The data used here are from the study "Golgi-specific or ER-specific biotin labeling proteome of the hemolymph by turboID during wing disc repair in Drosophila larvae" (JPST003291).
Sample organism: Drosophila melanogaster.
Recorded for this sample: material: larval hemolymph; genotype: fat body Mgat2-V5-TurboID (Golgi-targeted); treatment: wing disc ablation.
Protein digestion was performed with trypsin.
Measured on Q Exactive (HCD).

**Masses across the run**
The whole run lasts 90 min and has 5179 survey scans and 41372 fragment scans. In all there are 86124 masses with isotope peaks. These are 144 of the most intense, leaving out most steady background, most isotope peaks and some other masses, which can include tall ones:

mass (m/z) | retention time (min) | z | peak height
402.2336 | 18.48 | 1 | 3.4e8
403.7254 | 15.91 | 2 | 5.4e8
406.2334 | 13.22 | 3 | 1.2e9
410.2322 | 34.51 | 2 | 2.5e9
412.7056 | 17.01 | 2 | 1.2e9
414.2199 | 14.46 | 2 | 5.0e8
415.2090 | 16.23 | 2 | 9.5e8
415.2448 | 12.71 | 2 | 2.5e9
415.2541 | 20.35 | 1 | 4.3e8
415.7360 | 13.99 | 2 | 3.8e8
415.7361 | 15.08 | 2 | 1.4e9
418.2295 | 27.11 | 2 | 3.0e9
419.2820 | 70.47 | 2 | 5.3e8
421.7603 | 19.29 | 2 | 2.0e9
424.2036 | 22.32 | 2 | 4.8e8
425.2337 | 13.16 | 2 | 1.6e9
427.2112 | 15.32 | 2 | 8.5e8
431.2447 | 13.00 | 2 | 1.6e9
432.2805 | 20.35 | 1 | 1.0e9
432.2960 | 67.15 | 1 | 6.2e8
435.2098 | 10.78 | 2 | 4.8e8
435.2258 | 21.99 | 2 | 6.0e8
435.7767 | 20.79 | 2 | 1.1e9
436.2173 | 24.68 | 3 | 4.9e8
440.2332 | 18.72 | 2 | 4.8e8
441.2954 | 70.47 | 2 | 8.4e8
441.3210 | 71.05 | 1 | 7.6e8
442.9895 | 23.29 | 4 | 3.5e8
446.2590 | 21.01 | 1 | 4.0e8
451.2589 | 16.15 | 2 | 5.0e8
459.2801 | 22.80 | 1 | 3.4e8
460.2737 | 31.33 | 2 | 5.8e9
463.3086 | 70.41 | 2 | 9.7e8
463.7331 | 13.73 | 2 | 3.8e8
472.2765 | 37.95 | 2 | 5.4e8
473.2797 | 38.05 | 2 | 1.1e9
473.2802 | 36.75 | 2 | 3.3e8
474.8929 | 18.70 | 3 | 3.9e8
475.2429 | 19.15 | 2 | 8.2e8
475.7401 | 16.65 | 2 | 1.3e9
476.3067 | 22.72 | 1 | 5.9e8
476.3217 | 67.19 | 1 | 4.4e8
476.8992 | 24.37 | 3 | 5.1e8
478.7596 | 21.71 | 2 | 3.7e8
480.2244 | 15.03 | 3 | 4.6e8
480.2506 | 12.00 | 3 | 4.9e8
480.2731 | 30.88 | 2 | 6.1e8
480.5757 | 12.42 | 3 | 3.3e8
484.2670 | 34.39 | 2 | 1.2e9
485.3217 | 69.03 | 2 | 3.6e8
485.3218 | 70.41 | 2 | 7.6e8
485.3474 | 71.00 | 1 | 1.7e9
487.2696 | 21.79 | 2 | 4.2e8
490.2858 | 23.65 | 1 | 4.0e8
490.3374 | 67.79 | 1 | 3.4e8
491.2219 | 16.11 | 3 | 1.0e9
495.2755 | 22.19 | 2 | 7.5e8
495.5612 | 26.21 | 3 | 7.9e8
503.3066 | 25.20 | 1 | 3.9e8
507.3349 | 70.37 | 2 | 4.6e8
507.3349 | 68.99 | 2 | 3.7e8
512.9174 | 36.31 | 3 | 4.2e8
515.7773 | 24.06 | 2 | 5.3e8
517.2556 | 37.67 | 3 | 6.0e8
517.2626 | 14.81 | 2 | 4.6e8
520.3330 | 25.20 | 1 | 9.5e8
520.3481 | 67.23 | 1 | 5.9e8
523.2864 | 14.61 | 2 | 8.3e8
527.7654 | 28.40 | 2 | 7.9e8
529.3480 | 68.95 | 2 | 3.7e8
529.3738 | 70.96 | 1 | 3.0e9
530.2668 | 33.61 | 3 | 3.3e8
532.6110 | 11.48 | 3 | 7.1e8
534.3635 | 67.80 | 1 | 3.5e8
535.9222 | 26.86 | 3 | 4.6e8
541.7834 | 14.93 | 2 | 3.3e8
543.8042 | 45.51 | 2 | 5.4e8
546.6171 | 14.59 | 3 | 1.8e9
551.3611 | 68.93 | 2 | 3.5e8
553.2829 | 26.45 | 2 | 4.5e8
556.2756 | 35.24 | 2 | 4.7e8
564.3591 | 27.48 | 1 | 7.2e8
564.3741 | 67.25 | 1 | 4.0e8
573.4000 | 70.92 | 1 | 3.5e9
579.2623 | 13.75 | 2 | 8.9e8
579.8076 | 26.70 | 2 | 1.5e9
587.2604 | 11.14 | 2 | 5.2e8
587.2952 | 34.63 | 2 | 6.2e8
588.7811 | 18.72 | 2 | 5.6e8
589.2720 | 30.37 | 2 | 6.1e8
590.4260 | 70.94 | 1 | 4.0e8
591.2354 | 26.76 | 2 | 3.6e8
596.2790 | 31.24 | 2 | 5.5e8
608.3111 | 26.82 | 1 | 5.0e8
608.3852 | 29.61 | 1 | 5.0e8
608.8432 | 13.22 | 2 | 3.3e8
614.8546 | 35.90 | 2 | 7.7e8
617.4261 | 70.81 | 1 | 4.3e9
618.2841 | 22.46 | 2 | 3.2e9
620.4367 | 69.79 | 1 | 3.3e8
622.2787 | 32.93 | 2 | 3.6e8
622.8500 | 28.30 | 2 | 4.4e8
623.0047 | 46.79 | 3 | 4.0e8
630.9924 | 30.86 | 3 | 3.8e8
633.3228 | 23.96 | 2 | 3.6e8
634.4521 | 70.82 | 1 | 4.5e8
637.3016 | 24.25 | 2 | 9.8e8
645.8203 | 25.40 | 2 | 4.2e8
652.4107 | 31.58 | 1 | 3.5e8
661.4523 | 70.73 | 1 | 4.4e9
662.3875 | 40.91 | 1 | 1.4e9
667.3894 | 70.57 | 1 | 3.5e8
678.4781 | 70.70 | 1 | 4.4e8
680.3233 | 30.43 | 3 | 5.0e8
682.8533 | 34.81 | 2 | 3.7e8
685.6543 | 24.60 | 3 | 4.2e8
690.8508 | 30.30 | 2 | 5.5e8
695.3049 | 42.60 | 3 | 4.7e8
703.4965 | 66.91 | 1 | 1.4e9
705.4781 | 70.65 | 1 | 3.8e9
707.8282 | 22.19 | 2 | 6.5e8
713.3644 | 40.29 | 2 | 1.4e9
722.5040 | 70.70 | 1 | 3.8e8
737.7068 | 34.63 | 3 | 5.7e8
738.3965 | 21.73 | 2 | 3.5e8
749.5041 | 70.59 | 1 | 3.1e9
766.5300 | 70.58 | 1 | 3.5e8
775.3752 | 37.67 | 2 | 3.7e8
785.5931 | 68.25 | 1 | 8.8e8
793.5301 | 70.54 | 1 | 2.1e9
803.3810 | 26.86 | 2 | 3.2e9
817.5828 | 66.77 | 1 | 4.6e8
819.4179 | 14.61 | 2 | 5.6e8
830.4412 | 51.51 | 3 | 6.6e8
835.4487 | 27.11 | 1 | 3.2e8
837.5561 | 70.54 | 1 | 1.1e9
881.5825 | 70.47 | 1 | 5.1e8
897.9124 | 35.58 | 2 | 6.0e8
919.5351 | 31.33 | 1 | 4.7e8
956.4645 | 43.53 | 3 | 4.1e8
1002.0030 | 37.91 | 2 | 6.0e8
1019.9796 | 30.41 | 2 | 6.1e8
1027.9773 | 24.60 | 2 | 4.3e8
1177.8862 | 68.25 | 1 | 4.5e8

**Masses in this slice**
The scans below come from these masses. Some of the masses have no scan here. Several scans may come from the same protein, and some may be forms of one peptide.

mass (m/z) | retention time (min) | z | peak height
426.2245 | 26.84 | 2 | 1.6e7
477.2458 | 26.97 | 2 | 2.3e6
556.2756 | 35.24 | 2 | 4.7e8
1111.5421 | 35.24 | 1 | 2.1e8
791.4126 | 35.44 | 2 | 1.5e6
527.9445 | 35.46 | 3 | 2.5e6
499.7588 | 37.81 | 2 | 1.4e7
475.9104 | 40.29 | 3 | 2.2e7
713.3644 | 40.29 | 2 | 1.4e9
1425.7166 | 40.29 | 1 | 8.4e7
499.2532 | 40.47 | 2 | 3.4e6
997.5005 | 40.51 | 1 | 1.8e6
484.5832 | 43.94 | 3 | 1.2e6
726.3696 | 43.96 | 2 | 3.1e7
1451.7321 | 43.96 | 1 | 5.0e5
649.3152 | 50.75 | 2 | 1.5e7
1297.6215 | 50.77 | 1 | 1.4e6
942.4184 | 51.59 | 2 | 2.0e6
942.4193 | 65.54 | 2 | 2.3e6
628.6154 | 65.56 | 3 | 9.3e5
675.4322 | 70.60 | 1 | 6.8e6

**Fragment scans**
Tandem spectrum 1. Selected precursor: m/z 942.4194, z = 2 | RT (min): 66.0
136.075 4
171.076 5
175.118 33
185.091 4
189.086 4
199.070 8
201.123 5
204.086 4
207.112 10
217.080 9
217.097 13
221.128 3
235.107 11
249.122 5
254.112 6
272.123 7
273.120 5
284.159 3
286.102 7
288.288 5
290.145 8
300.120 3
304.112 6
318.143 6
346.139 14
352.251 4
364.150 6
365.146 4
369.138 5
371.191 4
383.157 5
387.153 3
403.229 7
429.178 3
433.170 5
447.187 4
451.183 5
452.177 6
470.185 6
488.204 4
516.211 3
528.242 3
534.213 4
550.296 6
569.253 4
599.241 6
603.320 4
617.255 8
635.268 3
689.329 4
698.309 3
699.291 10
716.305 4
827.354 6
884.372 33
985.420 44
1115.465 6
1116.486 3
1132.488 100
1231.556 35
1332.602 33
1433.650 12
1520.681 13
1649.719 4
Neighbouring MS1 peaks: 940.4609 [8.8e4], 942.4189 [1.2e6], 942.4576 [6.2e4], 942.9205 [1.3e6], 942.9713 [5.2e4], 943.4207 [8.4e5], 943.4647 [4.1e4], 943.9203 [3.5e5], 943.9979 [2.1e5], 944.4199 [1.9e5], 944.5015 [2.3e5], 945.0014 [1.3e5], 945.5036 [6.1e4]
Ions assigned: 175.12 [y1]; 290.15 [y2]; 403.23 [y3]; 550.30 [y4]; 699.29 [y5]; 827.35 [y6]; 884.37 [y7]; 985.42 [y8]; 1132.49 [y9]; 1231.56 [y10]; 1332.60 [y11]; 1433.65 [y12]; 1520.68 [y13]; 1649.72 [y14]; 235.11 [b2]; 364.15 [b3]; 451.18 [b4]; 273.12 [y2-NH3]; 1115.47 [y9-NH3]; 217.10 [b2-H2O]; 346.14 [b3-H2O]; 433.17 [b4-H2O]; 534.21 [b5-H2O]; 635.27 [b6-H2O]; 207.11 [a2]; 171.08 [internal ST-H2O]; 189.09 [internal ST]; 199.07 [internal SE-H2O]; 201.12 [internal TV]; 217.08 [internal SE]; 221.13 [internal FT-CO]; 249.12 [internal FT]; 286.10 [internal SES-H2O]; 304.11 [internal SES]
Plausible peptides: {"FSESTTVFTGQC[+45.9877]FIDR": 0.90}

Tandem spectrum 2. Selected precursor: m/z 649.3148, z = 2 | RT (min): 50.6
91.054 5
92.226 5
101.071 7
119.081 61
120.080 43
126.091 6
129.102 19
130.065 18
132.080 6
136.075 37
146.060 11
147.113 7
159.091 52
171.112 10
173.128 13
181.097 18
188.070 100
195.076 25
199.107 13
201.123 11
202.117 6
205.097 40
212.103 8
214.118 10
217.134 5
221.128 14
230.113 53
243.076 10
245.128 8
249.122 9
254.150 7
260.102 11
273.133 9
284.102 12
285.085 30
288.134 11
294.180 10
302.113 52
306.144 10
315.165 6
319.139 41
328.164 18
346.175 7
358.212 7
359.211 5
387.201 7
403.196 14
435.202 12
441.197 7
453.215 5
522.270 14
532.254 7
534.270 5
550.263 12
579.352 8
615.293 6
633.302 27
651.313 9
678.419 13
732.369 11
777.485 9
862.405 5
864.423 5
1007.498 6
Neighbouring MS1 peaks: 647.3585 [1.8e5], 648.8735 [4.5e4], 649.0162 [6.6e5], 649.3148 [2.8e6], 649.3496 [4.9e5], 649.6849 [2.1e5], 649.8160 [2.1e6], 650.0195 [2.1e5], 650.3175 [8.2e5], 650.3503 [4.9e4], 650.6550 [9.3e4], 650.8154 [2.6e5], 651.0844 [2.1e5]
Ions assigned: 205.10 [y1]; 319.14 [y2]; 230.11 [b2]; 302.11 [y2-NH3]; 212.10 [b2-H2O]; 862.41 [b8-H2O]; 202.12 [a2]; 288.13 [internal TFG-H2O]; 306.14 [internal TFG]; 315.17 [internal TVN]; 328.16 [internal PTF-H2O]; 346.18 [internal PTF]; 403.20 [internal PTFG]; 453.22 [internal TFGF]; 550.26 [internal PTFGF]; 651.31 [internal PTFGFT]; 101.07 [imm Q]; 120.08 [imm F]; 159.09 [imm W]
Plausible peptides: {"TQPTFGFTVNW": 0.70, "something else": 0.30}

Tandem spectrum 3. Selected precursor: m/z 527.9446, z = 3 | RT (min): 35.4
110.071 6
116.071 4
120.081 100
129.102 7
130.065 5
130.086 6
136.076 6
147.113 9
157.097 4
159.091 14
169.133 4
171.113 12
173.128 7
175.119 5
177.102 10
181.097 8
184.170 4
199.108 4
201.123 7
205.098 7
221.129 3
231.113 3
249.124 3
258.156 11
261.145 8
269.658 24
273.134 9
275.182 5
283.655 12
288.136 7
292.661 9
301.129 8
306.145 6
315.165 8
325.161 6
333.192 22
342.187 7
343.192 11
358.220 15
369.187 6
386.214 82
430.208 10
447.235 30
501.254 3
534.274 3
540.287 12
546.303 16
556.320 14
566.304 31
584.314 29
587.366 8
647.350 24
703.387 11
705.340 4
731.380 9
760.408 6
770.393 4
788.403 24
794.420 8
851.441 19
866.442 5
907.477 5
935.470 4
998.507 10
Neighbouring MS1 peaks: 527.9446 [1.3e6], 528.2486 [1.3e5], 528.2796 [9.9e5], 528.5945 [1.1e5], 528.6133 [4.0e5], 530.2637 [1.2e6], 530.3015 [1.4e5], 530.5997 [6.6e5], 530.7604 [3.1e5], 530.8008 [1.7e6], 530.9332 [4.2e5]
Ions assigned: 147.11 [y1]; 333.19 [y2]; 447.24 [y3]; 546.30 [y4]; 647.35 [y5]; 794.42 [y6]; 851.44 [y7]; 998.51 [y8]; 258.16 [b2]; 386.21 [b3]; 584.31 [b5]; 292.66 [b5++]; 731.38 [b6]; 788.40 [b7]; 935.47 [b8]; 129.10 [y1-H2O]; 130.09 [y1-NH3]; 430.21 [y3-NH3]; 369.19 [b3-NH3]; 566.30 [b5-H2O]; 283.66 [b5-H2O++]; 770.39 [b7-H2O]; 358.22 [a3]; 556.32 [a5]; 703.39 [a6]; 760.41 [a7]; 907.48 [a8]; 171.11 [internal PT-CO]; 173.13 [internal TV-CO]; 177.10 [internal FG-CO]; 181.10 [internal PT-H2O]; 199.11 [internal PT]; 201.12 [internal TV]; 205.10 [internal FG]; 221.13 [internal TF-CO]; 231.11 [internal TF-H2O]; 249.12 [internal TF]; 273.13 [internal NW-CO]; 288.14 [internal TFG-H2O]; 301.13 [internal NW]; 306.15 [internal TFG]; 315.17 [internal TVN]; 120.08 [imm F]; 159.09 [imm W]
Plausible peptides: {"RTQPTFGFTVNWK": 0.99}

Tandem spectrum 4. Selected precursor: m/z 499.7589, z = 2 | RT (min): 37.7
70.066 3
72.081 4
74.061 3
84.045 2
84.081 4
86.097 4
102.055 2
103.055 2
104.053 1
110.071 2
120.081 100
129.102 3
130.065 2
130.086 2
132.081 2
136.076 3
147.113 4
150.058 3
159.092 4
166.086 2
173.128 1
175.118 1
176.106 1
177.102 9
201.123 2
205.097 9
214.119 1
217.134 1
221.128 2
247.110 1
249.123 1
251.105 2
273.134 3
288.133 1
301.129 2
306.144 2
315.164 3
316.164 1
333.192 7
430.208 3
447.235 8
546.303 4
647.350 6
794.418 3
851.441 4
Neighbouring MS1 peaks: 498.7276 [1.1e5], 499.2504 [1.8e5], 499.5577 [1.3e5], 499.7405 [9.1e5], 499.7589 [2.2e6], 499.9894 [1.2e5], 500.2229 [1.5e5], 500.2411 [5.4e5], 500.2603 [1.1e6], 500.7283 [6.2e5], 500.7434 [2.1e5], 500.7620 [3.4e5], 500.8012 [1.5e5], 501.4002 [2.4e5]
Against scan 3, this peptide measures about 583.31 Da lighter. Recurring here: scan 3's y1, y2, y3, y4, y5, y6 and y7. Shifted by that mass: scan 3's b7 to 205.10 (b2 here).
Ions assigned: 147.11 [y1]; 333.19 [y2]; 447.24 [y3]; 546.30 [y4]; 647.35 [y5]; 794.42 [y6]; 851.44 [y7]; 205.10 [b2]; 129.10 [y1-H2O]; 130.09 [y1-NH3]; 316.16 [y2-NH3]; 430.21 [y3-NH3]; 177.10 [a2]; 173.13 [internal TV-CO]; 201.12 [internal TV]; 214.12 [internal VN]; 221.13 [internal FT-CO]; 249.12 [internal FT]; 273.13 [internal NW-CO]; 288.13 [internal GFT-H2O]; 301.13 [internal NW]; 306.14 [internal GFT]; 315.16 [internal TVN]; 72.08 [imm V]; 74.06 [imm T]; 84.08 [imm K-NH3]; 120.08 [imm F]; 159.09 [imm W]
Plausible peptides: {"FGFTVNWK": 0.99}

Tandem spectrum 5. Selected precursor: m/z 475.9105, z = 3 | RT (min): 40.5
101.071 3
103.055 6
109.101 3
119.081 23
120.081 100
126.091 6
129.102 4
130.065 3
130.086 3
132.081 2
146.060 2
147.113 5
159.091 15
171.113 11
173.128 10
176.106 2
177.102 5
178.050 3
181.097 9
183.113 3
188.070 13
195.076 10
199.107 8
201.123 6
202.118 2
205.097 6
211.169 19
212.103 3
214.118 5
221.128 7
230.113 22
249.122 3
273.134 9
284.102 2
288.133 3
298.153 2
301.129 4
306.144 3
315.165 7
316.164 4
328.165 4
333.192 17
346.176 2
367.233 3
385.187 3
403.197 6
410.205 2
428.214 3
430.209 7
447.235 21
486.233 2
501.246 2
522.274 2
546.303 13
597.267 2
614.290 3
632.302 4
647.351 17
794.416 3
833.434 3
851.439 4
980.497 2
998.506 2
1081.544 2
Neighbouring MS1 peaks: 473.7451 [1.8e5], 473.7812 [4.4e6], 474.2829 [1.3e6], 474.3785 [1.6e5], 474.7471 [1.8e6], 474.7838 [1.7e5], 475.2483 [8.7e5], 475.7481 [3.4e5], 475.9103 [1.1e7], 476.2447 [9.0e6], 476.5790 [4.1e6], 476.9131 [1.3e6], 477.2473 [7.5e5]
Relative to scan 3, the neutral mass is about 156.10 Da lighter. The peaks in common include scan 3's y1, y2, y3, y4, y5, y6, y7 and y8. Moved by the same mass: scan 3's b3 to 230.11 (b2 here), b5 to 428.21 (b4 here), b7 to 632.30 (b6 here).
Ions assigned: 147.11 [y1]; 333.19 [y2]; 447.24 [y3]; 546.30 [y4]; 647.35 [y5]; 794.42 [y6]; 851.44 [y7]; 998.51 [y8]; 230.11 [b2]; 428.21 [b4]; 632.30 [b6]; 129.10 [y1-H2O]; 130.09 [y1-NH3]; 316.16 [y2-NH3]; 430.21 [y3-NH3]; 833.43 [y7-H2O]; 980.50 [y8-H2O]; 1081.54 [y9-H2O]; 212.10 [b2-H2O]; 410.21 [b4-H2O]; 614.29 [b6-H2O]; 202.12 [a2]; 171.11 [internal PT-CO]; 173.13 [internal TV-CO]; 177.10 [internal FG-CO]; 181.10 [internal PT-H2O]; 183.11 [internal TV-H2O]; 199.11 [internal PT]; 201.12 [internal TV]; 205.10 [internal FG]; 214.12 [internal VN]; 221.13 [internal TF-CO]; 249.12 [internal TF]; 273.13 [internal NW-CO]; 288.13 [internal TFG-H2O]; 301.13 [internal NW]; 306.14 [internal TFG]; 315.17 [internal TVN]; 328.17 [internal PTF-H2O]; 346.18 [internal PTF]; 403.20 [internal PTFG]; 501.25 [internal TVNW]; 101.07 [imm Q]; 120.08 [imm F]; 159.09 [imm W]
Plausible peptides: {"TQPTFGFTVNWK": 0.99}

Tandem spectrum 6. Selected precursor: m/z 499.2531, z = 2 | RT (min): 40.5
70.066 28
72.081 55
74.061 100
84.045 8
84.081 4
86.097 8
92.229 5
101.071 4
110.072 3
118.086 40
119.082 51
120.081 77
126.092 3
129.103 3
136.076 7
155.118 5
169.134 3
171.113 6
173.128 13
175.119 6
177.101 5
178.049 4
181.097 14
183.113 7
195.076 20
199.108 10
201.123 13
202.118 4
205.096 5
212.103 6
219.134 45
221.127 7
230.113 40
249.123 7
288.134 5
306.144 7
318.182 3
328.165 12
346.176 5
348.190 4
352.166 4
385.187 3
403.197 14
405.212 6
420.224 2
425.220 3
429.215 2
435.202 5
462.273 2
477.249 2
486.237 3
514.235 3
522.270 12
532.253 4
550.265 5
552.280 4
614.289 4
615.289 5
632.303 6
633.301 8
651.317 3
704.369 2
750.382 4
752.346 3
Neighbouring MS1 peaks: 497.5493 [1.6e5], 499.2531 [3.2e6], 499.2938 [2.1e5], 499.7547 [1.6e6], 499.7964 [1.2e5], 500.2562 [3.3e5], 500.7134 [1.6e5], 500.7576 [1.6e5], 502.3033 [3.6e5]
Relative to scan 5, this peptide measures about 428.22 Da lighter. Recurring here: scan 5's b2 and b6. Shifted by that mass: that scan's y4 to 118.09 (y1 here), y5 to 219.13 (y2 here).
Ions assigned: 118.09 [y1]; 219.13 [y2]; 230.11 [b2]; 632.30 [b6]; 201.12 [y2-H2O]; 348.19 [y3-H2O]; 405.21 [y4-H2O]; 552.28 [y5-H2O]; 750.38 [y7-H2O]; 212.10 [b2-H2O]; 614.29 [b6-H2O]; 615.29 [b6-NH3]; 74.06 [a1]; 202.12 [a2]; 171.11 [internal PT-CO]; 177.10 [internal FG-CO]; 181.10 [internal PT-H2O]; 199.11 [internal PT]; 205.10 [internal FG]; 221.13 [internal TF-CO]; 249.12 [internal TF]; 288.13 [internal TFG-H2O]; 306.14 [internal TFG]; 328.17 [internal PTF-H2O]; 346.18 [internal PTF]; 352.17 [internal FGF]; 403.20 [internal PTFG]; 550.27 [internal PTFGF]; 651.32 [internal PTFGFT]; 70.07 [imm P]; 72.08 [imm V]; 84.05 [imm Q-NH3]; 101.07 [imm Q]; 120.08 [imm F]
Plausible peptides: {"TQPTFGFTV": 0.95}

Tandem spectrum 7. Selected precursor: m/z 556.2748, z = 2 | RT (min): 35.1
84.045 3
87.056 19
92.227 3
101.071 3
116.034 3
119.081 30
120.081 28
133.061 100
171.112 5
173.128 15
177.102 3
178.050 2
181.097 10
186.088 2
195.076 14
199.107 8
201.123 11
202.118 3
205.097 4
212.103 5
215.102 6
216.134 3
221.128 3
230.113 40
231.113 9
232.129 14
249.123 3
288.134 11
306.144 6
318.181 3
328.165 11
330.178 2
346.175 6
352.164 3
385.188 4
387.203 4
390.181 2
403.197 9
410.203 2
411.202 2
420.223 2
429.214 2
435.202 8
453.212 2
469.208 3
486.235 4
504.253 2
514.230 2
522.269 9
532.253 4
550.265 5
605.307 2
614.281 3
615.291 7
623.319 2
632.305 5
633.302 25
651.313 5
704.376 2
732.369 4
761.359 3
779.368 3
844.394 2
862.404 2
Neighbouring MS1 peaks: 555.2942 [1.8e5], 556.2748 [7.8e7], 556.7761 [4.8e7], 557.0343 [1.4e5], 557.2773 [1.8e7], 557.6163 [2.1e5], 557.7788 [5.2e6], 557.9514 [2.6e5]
Compared with scan 6, this peptide measures about 114.04 Da heavier. The peaks in common include scan 6's b2 and b6. Moved by the same mass: scan 6's y1 to 232.13 (y2 here).
Ions assigned: 133.06 [y1]; 232.13 [y2]; 230.11 [b2]; 632.31 [b6]; 779.37 [b7]; 116.03 [y1-NH3]; 215.10 [y2-NH3]; 212.10 [b2-H2O]; 410.20 [b4-H2O]; 761.36 [b7-H2O]; 862.40 [b8-H2O]; 202.12 [a2]; 171.11 [internal PT-CO]; 173.13 [internal TV-CO]; 177.10 [internal FG-CO]; 181.10 [internal PT-H2O]; 199.11 [internal PT]; 201.12 [internal TV]; 205.10 [internal FG]; 221.13 [internal TF-CO]; 231.11 [internal TF-H2O]; 249.12 [internal TF]; 288.13 [internal TFG-H2O]; 306.14 [internal TFG]; 328.17 [internal PTF-H2O]; 346.18 [internal PTF]; 352.16 [internal FGF]; 403.20 [internal PTFG]; 453.21 [internal TFGF]; 550.27 [internal PTFGF]; 651.31 [internal PTFGFT]; 84.05 [imm Q-NH3]; 87.06 [imm N]; 101.07 [imm Q]; 120.08 [imm F]
Plausible peptides: {"TQPTFGFTVN": 0.99}

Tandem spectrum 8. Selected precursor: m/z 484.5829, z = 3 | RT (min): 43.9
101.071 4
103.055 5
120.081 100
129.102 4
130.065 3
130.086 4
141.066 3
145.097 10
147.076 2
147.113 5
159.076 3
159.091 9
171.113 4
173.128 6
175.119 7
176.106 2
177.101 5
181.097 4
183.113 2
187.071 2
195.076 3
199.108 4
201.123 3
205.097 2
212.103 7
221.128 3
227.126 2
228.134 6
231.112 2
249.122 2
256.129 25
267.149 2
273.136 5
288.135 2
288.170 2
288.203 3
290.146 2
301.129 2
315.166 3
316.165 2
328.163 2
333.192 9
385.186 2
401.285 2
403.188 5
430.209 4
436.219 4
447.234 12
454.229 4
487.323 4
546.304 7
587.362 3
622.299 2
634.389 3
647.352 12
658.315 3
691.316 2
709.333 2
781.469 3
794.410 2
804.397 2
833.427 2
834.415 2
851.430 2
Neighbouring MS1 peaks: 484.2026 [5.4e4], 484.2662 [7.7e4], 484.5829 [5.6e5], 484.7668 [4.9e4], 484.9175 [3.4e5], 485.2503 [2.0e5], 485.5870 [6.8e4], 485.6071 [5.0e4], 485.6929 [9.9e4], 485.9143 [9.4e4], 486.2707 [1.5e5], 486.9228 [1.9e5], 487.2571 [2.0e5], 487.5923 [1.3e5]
Against scan 5, the neutral mass is about 26.02 Da heavier. The peaks in common include scan 5's y1, y2, y3, y4, y5, y6 and y7. Shifted by that mass: that scan's b2 to 256.13, b4 to 454.23, b6 to 658.32.
Ions assigned: 147.11 [y1]; 333.19 [y2]; 447.23 [y3]; 546.30 [y4]; 647.35 [y5]; 794.41 [y6]; 851.43 [y7]; 256.13 [b2]; 454.23 [b4]; 658.32 [b6]; 129.10 [y1-H2O]; 130.09 [y1-NH3]; 316.17 [y2-NH3]; 430.21 [y3-NH3]; 833.43 [y7-H2O]; 834.42 [y7-NH3]; 436.22 [b4-H2O]; 228.13 [a2]; 171.11 [internal PT-CO]; 173.13 [internal TV-CO]; 177.10 [internal FG-CO]; 181.10 [internal PT-H2O]; 183.11 [internal TV-H2O]; 199.11 [internal PT]; 201.12 [internal TV]; 205.10 [internal FG]; 221.13 [internal TF-CO]; 231.11 [internal TF-H2O]; 249.12 [internal TF]; 273.14 [internal NW-CO]; 301.13 [internal NW]; 315.17 [internal TVN]; 101.07 [imm Q]; 120.08 [imm F]; 159.09 [imm W]
Plausible peptides: {"[Delta:H(2)C(2)]-TQPTFGFTVNWK": 0.90}

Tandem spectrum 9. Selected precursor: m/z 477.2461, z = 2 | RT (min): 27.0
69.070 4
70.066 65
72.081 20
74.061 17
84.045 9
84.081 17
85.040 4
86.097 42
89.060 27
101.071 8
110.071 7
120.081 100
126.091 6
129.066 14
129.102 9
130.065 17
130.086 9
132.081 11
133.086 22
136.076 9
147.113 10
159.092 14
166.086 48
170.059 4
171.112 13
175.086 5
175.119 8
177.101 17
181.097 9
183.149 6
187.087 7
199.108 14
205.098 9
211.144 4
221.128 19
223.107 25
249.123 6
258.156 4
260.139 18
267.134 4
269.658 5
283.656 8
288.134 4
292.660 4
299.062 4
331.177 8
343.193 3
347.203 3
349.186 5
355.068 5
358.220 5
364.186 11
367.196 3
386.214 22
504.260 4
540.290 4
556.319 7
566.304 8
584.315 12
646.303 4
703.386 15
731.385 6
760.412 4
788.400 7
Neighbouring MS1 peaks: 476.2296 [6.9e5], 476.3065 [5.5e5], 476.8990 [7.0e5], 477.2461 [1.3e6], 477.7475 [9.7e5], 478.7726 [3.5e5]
Relative to scan 3, this peptide measures about 628.33 Da lighter. The peaks in common include scan 3's b2, b3, b5, b5++, b6 and b7. Moved by the same mass: that scan's y6 to 166.09 (y1 here), y7 to 223.11 (y2 here).
Ions assigned: 166.09 [y1]; 223.11 [y2]; 258.16 [b2]; 386.21 [b3]; 584.32 [b5]; 292.66 [b5++]; 731.39 [b6]; 788.40 [b7]; 205.10 [y2-H2O]; 566.30 [b5-H2O]; 283.66 [b5-H2O++]; 358.22 [a3]; 556.32 [a5]; 703.39 [a6]; 760.41 [a7]; 70.07 [imm P]; 74.06 [imm T]; 84.05 [imm Q-NH3]; 101.07 [imm Q]; 120.08 [imm F]
Plausible peptides: {"RTQPTFGF": 0.95}

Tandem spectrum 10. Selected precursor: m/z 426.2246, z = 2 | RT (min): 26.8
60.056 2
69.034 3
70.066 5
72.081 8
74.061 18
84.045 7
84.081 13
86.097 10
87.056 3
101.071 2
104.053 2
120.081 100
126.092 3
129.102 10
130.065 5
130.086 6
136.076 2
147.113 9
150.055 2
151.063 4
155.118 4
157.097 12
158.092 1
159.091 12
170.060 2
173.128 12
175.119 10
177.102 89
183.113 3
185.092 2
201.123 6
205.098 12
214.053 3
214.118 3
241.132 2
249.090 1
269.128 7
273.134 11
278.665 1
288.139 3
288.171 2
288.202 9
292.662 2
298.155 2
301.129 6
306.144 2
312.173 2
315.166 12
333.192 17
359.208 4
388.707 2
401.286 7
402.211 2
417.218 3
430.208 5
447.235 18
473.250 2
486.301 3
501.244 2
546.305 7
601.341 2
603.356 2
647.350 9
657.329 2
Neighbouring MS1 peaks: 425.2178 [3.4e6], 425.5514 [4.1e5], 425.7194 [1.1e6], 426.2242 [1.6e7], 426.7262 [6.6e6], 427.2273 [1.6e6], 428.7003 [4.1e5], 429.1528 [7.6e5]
Relative to scan 4, this peptide measures about 147.07 Da lighter. The peaks in common include that scan's y1, y2, y3, y4 and y5.
Ions assigned: 147.11 [y1]; 333.19 [y2]; 447.24 [y3]; 546.31 [y4]; 647.35 [y5]; 205.10 [b2]; 306.14 [b3]; 129.10 [y1-H2O]; 130.09 [y1-NH3]; 430.21 [y3-NH3]; 388.71 [y6-H2O++]; 501.24 [b5-H2O]; 177.10 [a2]; 417.22 [precursor-H2O++]; 173.13 [internal TV-CO]; 183.11 [internal TV-H2O]; 201.12 [internal TV]; 214.12 [internal VN]; 273.13 [internal NW-CO]; 301.13 [internal NW]; 315.17 [internal TVN]; 72.08 [imm V]; 74.06 [imm T]; 84.08 [imm K-NH3]; 87.06 [imm N]; 120.08 [imm F]; 159.09 [imm W]
Plausible peptides: {"GFTVNWK": 0.98}

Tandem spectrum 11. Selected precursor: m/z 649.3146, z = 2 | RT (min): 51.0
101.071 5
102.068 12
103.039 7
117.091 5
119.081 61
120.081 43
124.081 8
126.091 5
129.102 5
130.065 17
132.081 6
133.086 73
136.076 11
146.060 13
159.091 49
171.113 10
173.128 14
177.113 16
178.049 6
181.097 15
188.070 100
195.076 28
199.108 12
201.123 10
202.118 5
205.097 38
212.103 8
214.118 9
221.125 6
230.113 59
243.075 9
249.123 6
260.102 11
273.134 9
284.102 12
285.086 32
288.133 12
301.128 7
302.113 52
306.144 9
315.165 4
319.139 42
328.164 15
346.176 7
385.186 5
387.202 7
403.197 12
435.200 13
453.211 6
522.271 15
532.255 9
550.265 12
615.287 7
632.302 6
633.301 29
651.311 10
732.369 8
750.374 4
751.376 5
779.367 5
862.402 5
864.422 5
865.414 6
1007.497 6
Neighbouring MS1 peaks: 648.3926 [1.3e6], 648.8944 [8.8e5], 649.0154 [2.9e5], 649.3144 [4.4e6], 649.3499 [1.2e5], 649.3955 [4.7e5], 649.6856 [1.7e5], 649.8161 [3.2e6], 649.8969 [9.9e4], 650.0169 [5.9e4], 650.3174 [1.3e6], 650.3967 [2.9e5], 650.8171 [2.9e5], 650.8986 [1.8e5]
Relative to scan 5, this peptide measures about 128.10 Da lighter. Recurring here: that scan's b2 and b6. Moved by the same mass: that scan's y2 to 205.10 (y1 here), y3 to 319.14 (y2 here).
Ions assigned: 205.10 [y1]; 319.14 [y2]; 230.11 [b2]; 632.30 [b6]; 779.37 [b7]; 301.13 [y2-H2O]; 302.11 [y2-NH3]; 212.10 [b2-H2O]; 862.40 [b8-H2O]; 202.12 [a2]; 751.38 [a7]; 288.13 [internal TFG-H2O]; 306.14 [internal TFG]; 315.17 [internal TVN]; 328.16 [internal PTF-H2O]; 346.18 [internal PTF]; 403.20 [internal PTFG]; 453.21 [internal TFGF]; 550.27 [internal PTFGF]; 651.31 [internal PTFGFT]; 101.07 [imm Q]; 120.08 [imm F]; 159.09 [imm W]
Plausible peptides: {"TQPTFGFTVNW": 0.99}

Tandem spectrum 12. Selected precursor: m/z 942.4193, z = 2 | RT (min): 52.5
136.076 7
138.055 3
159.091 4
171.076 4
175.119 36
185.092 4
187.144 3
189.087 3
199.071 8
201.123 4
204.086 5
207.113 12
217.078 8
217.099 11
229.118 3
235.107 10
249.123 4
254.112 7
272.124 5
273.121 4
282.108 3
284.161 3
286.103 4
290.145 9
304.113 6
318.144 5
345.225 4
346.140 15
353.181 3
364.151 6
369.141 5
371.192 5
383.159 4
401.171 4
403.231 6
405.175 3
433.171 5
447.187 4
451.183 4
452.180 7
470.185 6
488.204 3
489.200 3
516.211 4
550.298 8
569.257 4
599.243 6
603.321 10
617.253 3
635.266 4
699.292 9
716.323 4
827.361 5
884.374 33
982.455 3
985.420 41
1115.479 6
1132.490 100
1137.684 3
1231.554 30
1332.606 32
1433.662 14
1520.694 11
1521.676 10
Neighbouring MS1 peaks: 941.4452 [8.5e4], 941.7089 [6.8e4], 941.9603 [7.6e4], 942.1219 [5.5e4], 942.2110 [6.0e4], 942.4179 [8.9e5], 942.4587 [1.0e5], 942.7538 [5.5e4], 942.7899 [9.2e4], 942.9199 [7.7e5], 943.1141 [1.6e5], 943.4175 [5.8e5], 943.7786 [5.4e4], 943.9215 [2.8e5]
Same precursor as scan 1, but 13 min earlier. Shared peaks include scan 1's y6, y7, y8, y9, y10, y11, y12 and y13.
Ions assigned: 175.12 [y1]; 290.15 [y2]; 403.23 [y3]; 550.30 [y4]; 699.29 [y5]; 827.36 [y6]; 884.37 [y7]; 985.42 [y8]; 1132.49 [y9]; 1231.55 [y10]; 1332.61 [y11]; 1433.66 [y12]; 1520.69 [y13]; 235.11 [b2]; 364.15 [b3]; 451.18 [b4]; 273.12 [y2-NH3]; 1115.48 [y9-NH3]; 217.10 [b2-H2O]; 346.14 [b3-H2O]; 433.17 [b4-H2O]; 635.27 [b6-H2O]; 982.46 [b9-H2O]; 207.11 [a2]; 171.08 [internal ST-H2O]; 189.09 [internal ST]; 201.12 [internal TV]; 229.12 [internal ID]; 249.12 [internal FT]; 286.10 [internal SES-H2O]; 304.11 [internal SES]
Plausible peptides: {"FSESTTVFTGQC[+45.9877]FIDR": 0.90}

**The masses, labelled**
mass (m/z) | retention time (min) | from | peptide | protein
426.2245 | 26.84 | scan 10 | GFTVNWK | AVD of Gallus gallus, a contaminant
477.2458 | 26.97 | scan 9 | RTQPTFGF | AVD of Gallus gallus, a contaminant
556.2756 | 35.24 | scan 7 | TQPTFGFTVN | AVD of Gallus gallus, a contaminant
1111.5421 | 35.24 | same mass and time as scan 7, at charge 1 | TQPTFGFTVN | AVD of Gallus gallus, a contaminant
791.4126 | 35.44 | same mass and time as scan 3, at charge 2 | RTQPTFGFTVNWK | AVD of Gallus gallus, a contaminant
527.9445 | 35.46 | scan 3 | RTQPTFGFTVNWK | AVD of Gallus gallus, a contaminant
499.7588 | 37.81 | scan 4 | FGFTVNWK | AVD of Gallus gallus, a contaminant
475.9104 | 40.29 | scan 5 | TQPTFGFTVNWK | AVD of Gallus gallus, a contaminant
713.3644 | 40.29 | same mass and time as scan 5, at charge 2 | TQPTFGFTVNWK | AVD of Gallus gallus, a contaminant
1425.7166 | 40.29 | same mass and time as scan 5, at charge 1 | TQPTFGFTVNWK | AVD of Gallus gallus, a contaminant
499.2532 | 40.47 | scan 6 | TQPTFGFTV | AVD of Gallus gallus, a contaminant
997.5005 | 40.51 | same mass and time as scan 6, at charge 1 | TQPTFGFTV | AVD of Gallus gallus, a contaminant
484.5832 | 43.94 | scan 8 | [Delta:H(2)C(2)]-TQPTFGFTVNWK | AVD of Gallus gallus, a contaminant
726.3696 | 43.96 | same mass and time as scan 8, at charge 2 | [Delta:H(2)C(2)]-TQPTFGFTVNWK | AVD of Gallus gallus, a contaminant
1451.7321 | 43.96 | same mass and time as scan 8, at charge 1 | [Delta:H(2)C(2)]-TQPTFGFTVNWK | AVD of Gallus gallus, a contaminant
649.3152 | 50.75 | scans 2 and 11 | TQPTFGFTVNW | AVD of Gallus gallus, a contaminant
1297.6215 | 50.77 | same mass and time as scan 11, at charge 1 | TQPTFGFTVNW | AVD of Gallus gallus, a contaminant
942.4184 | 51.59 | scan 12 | FSESTTVFTGQC[+45.9877]FIDR | AVD of Gallus gallus, a contaminant
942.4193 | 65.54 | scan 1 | FSESTTVFTGQC[+45.9877]FIDR | AVD of Gallus gallus, a contaminant
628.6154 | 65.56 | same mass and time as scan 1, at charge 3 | FSESTTVFTGQC[+45.9877]FIDR | AVD of Gallus gallus, a contaminant
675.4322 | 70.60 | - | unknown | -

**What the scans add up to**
- Scans 1, 3, 4, 5, 6, 7, 8, 9, 10, 11 and 12: 9 peptides of Avidin (AVD, P02701, Gallus gallus), a common contaminant. These scans cover residues 83-111 of its 152 residues. Scan 2 may belong here too.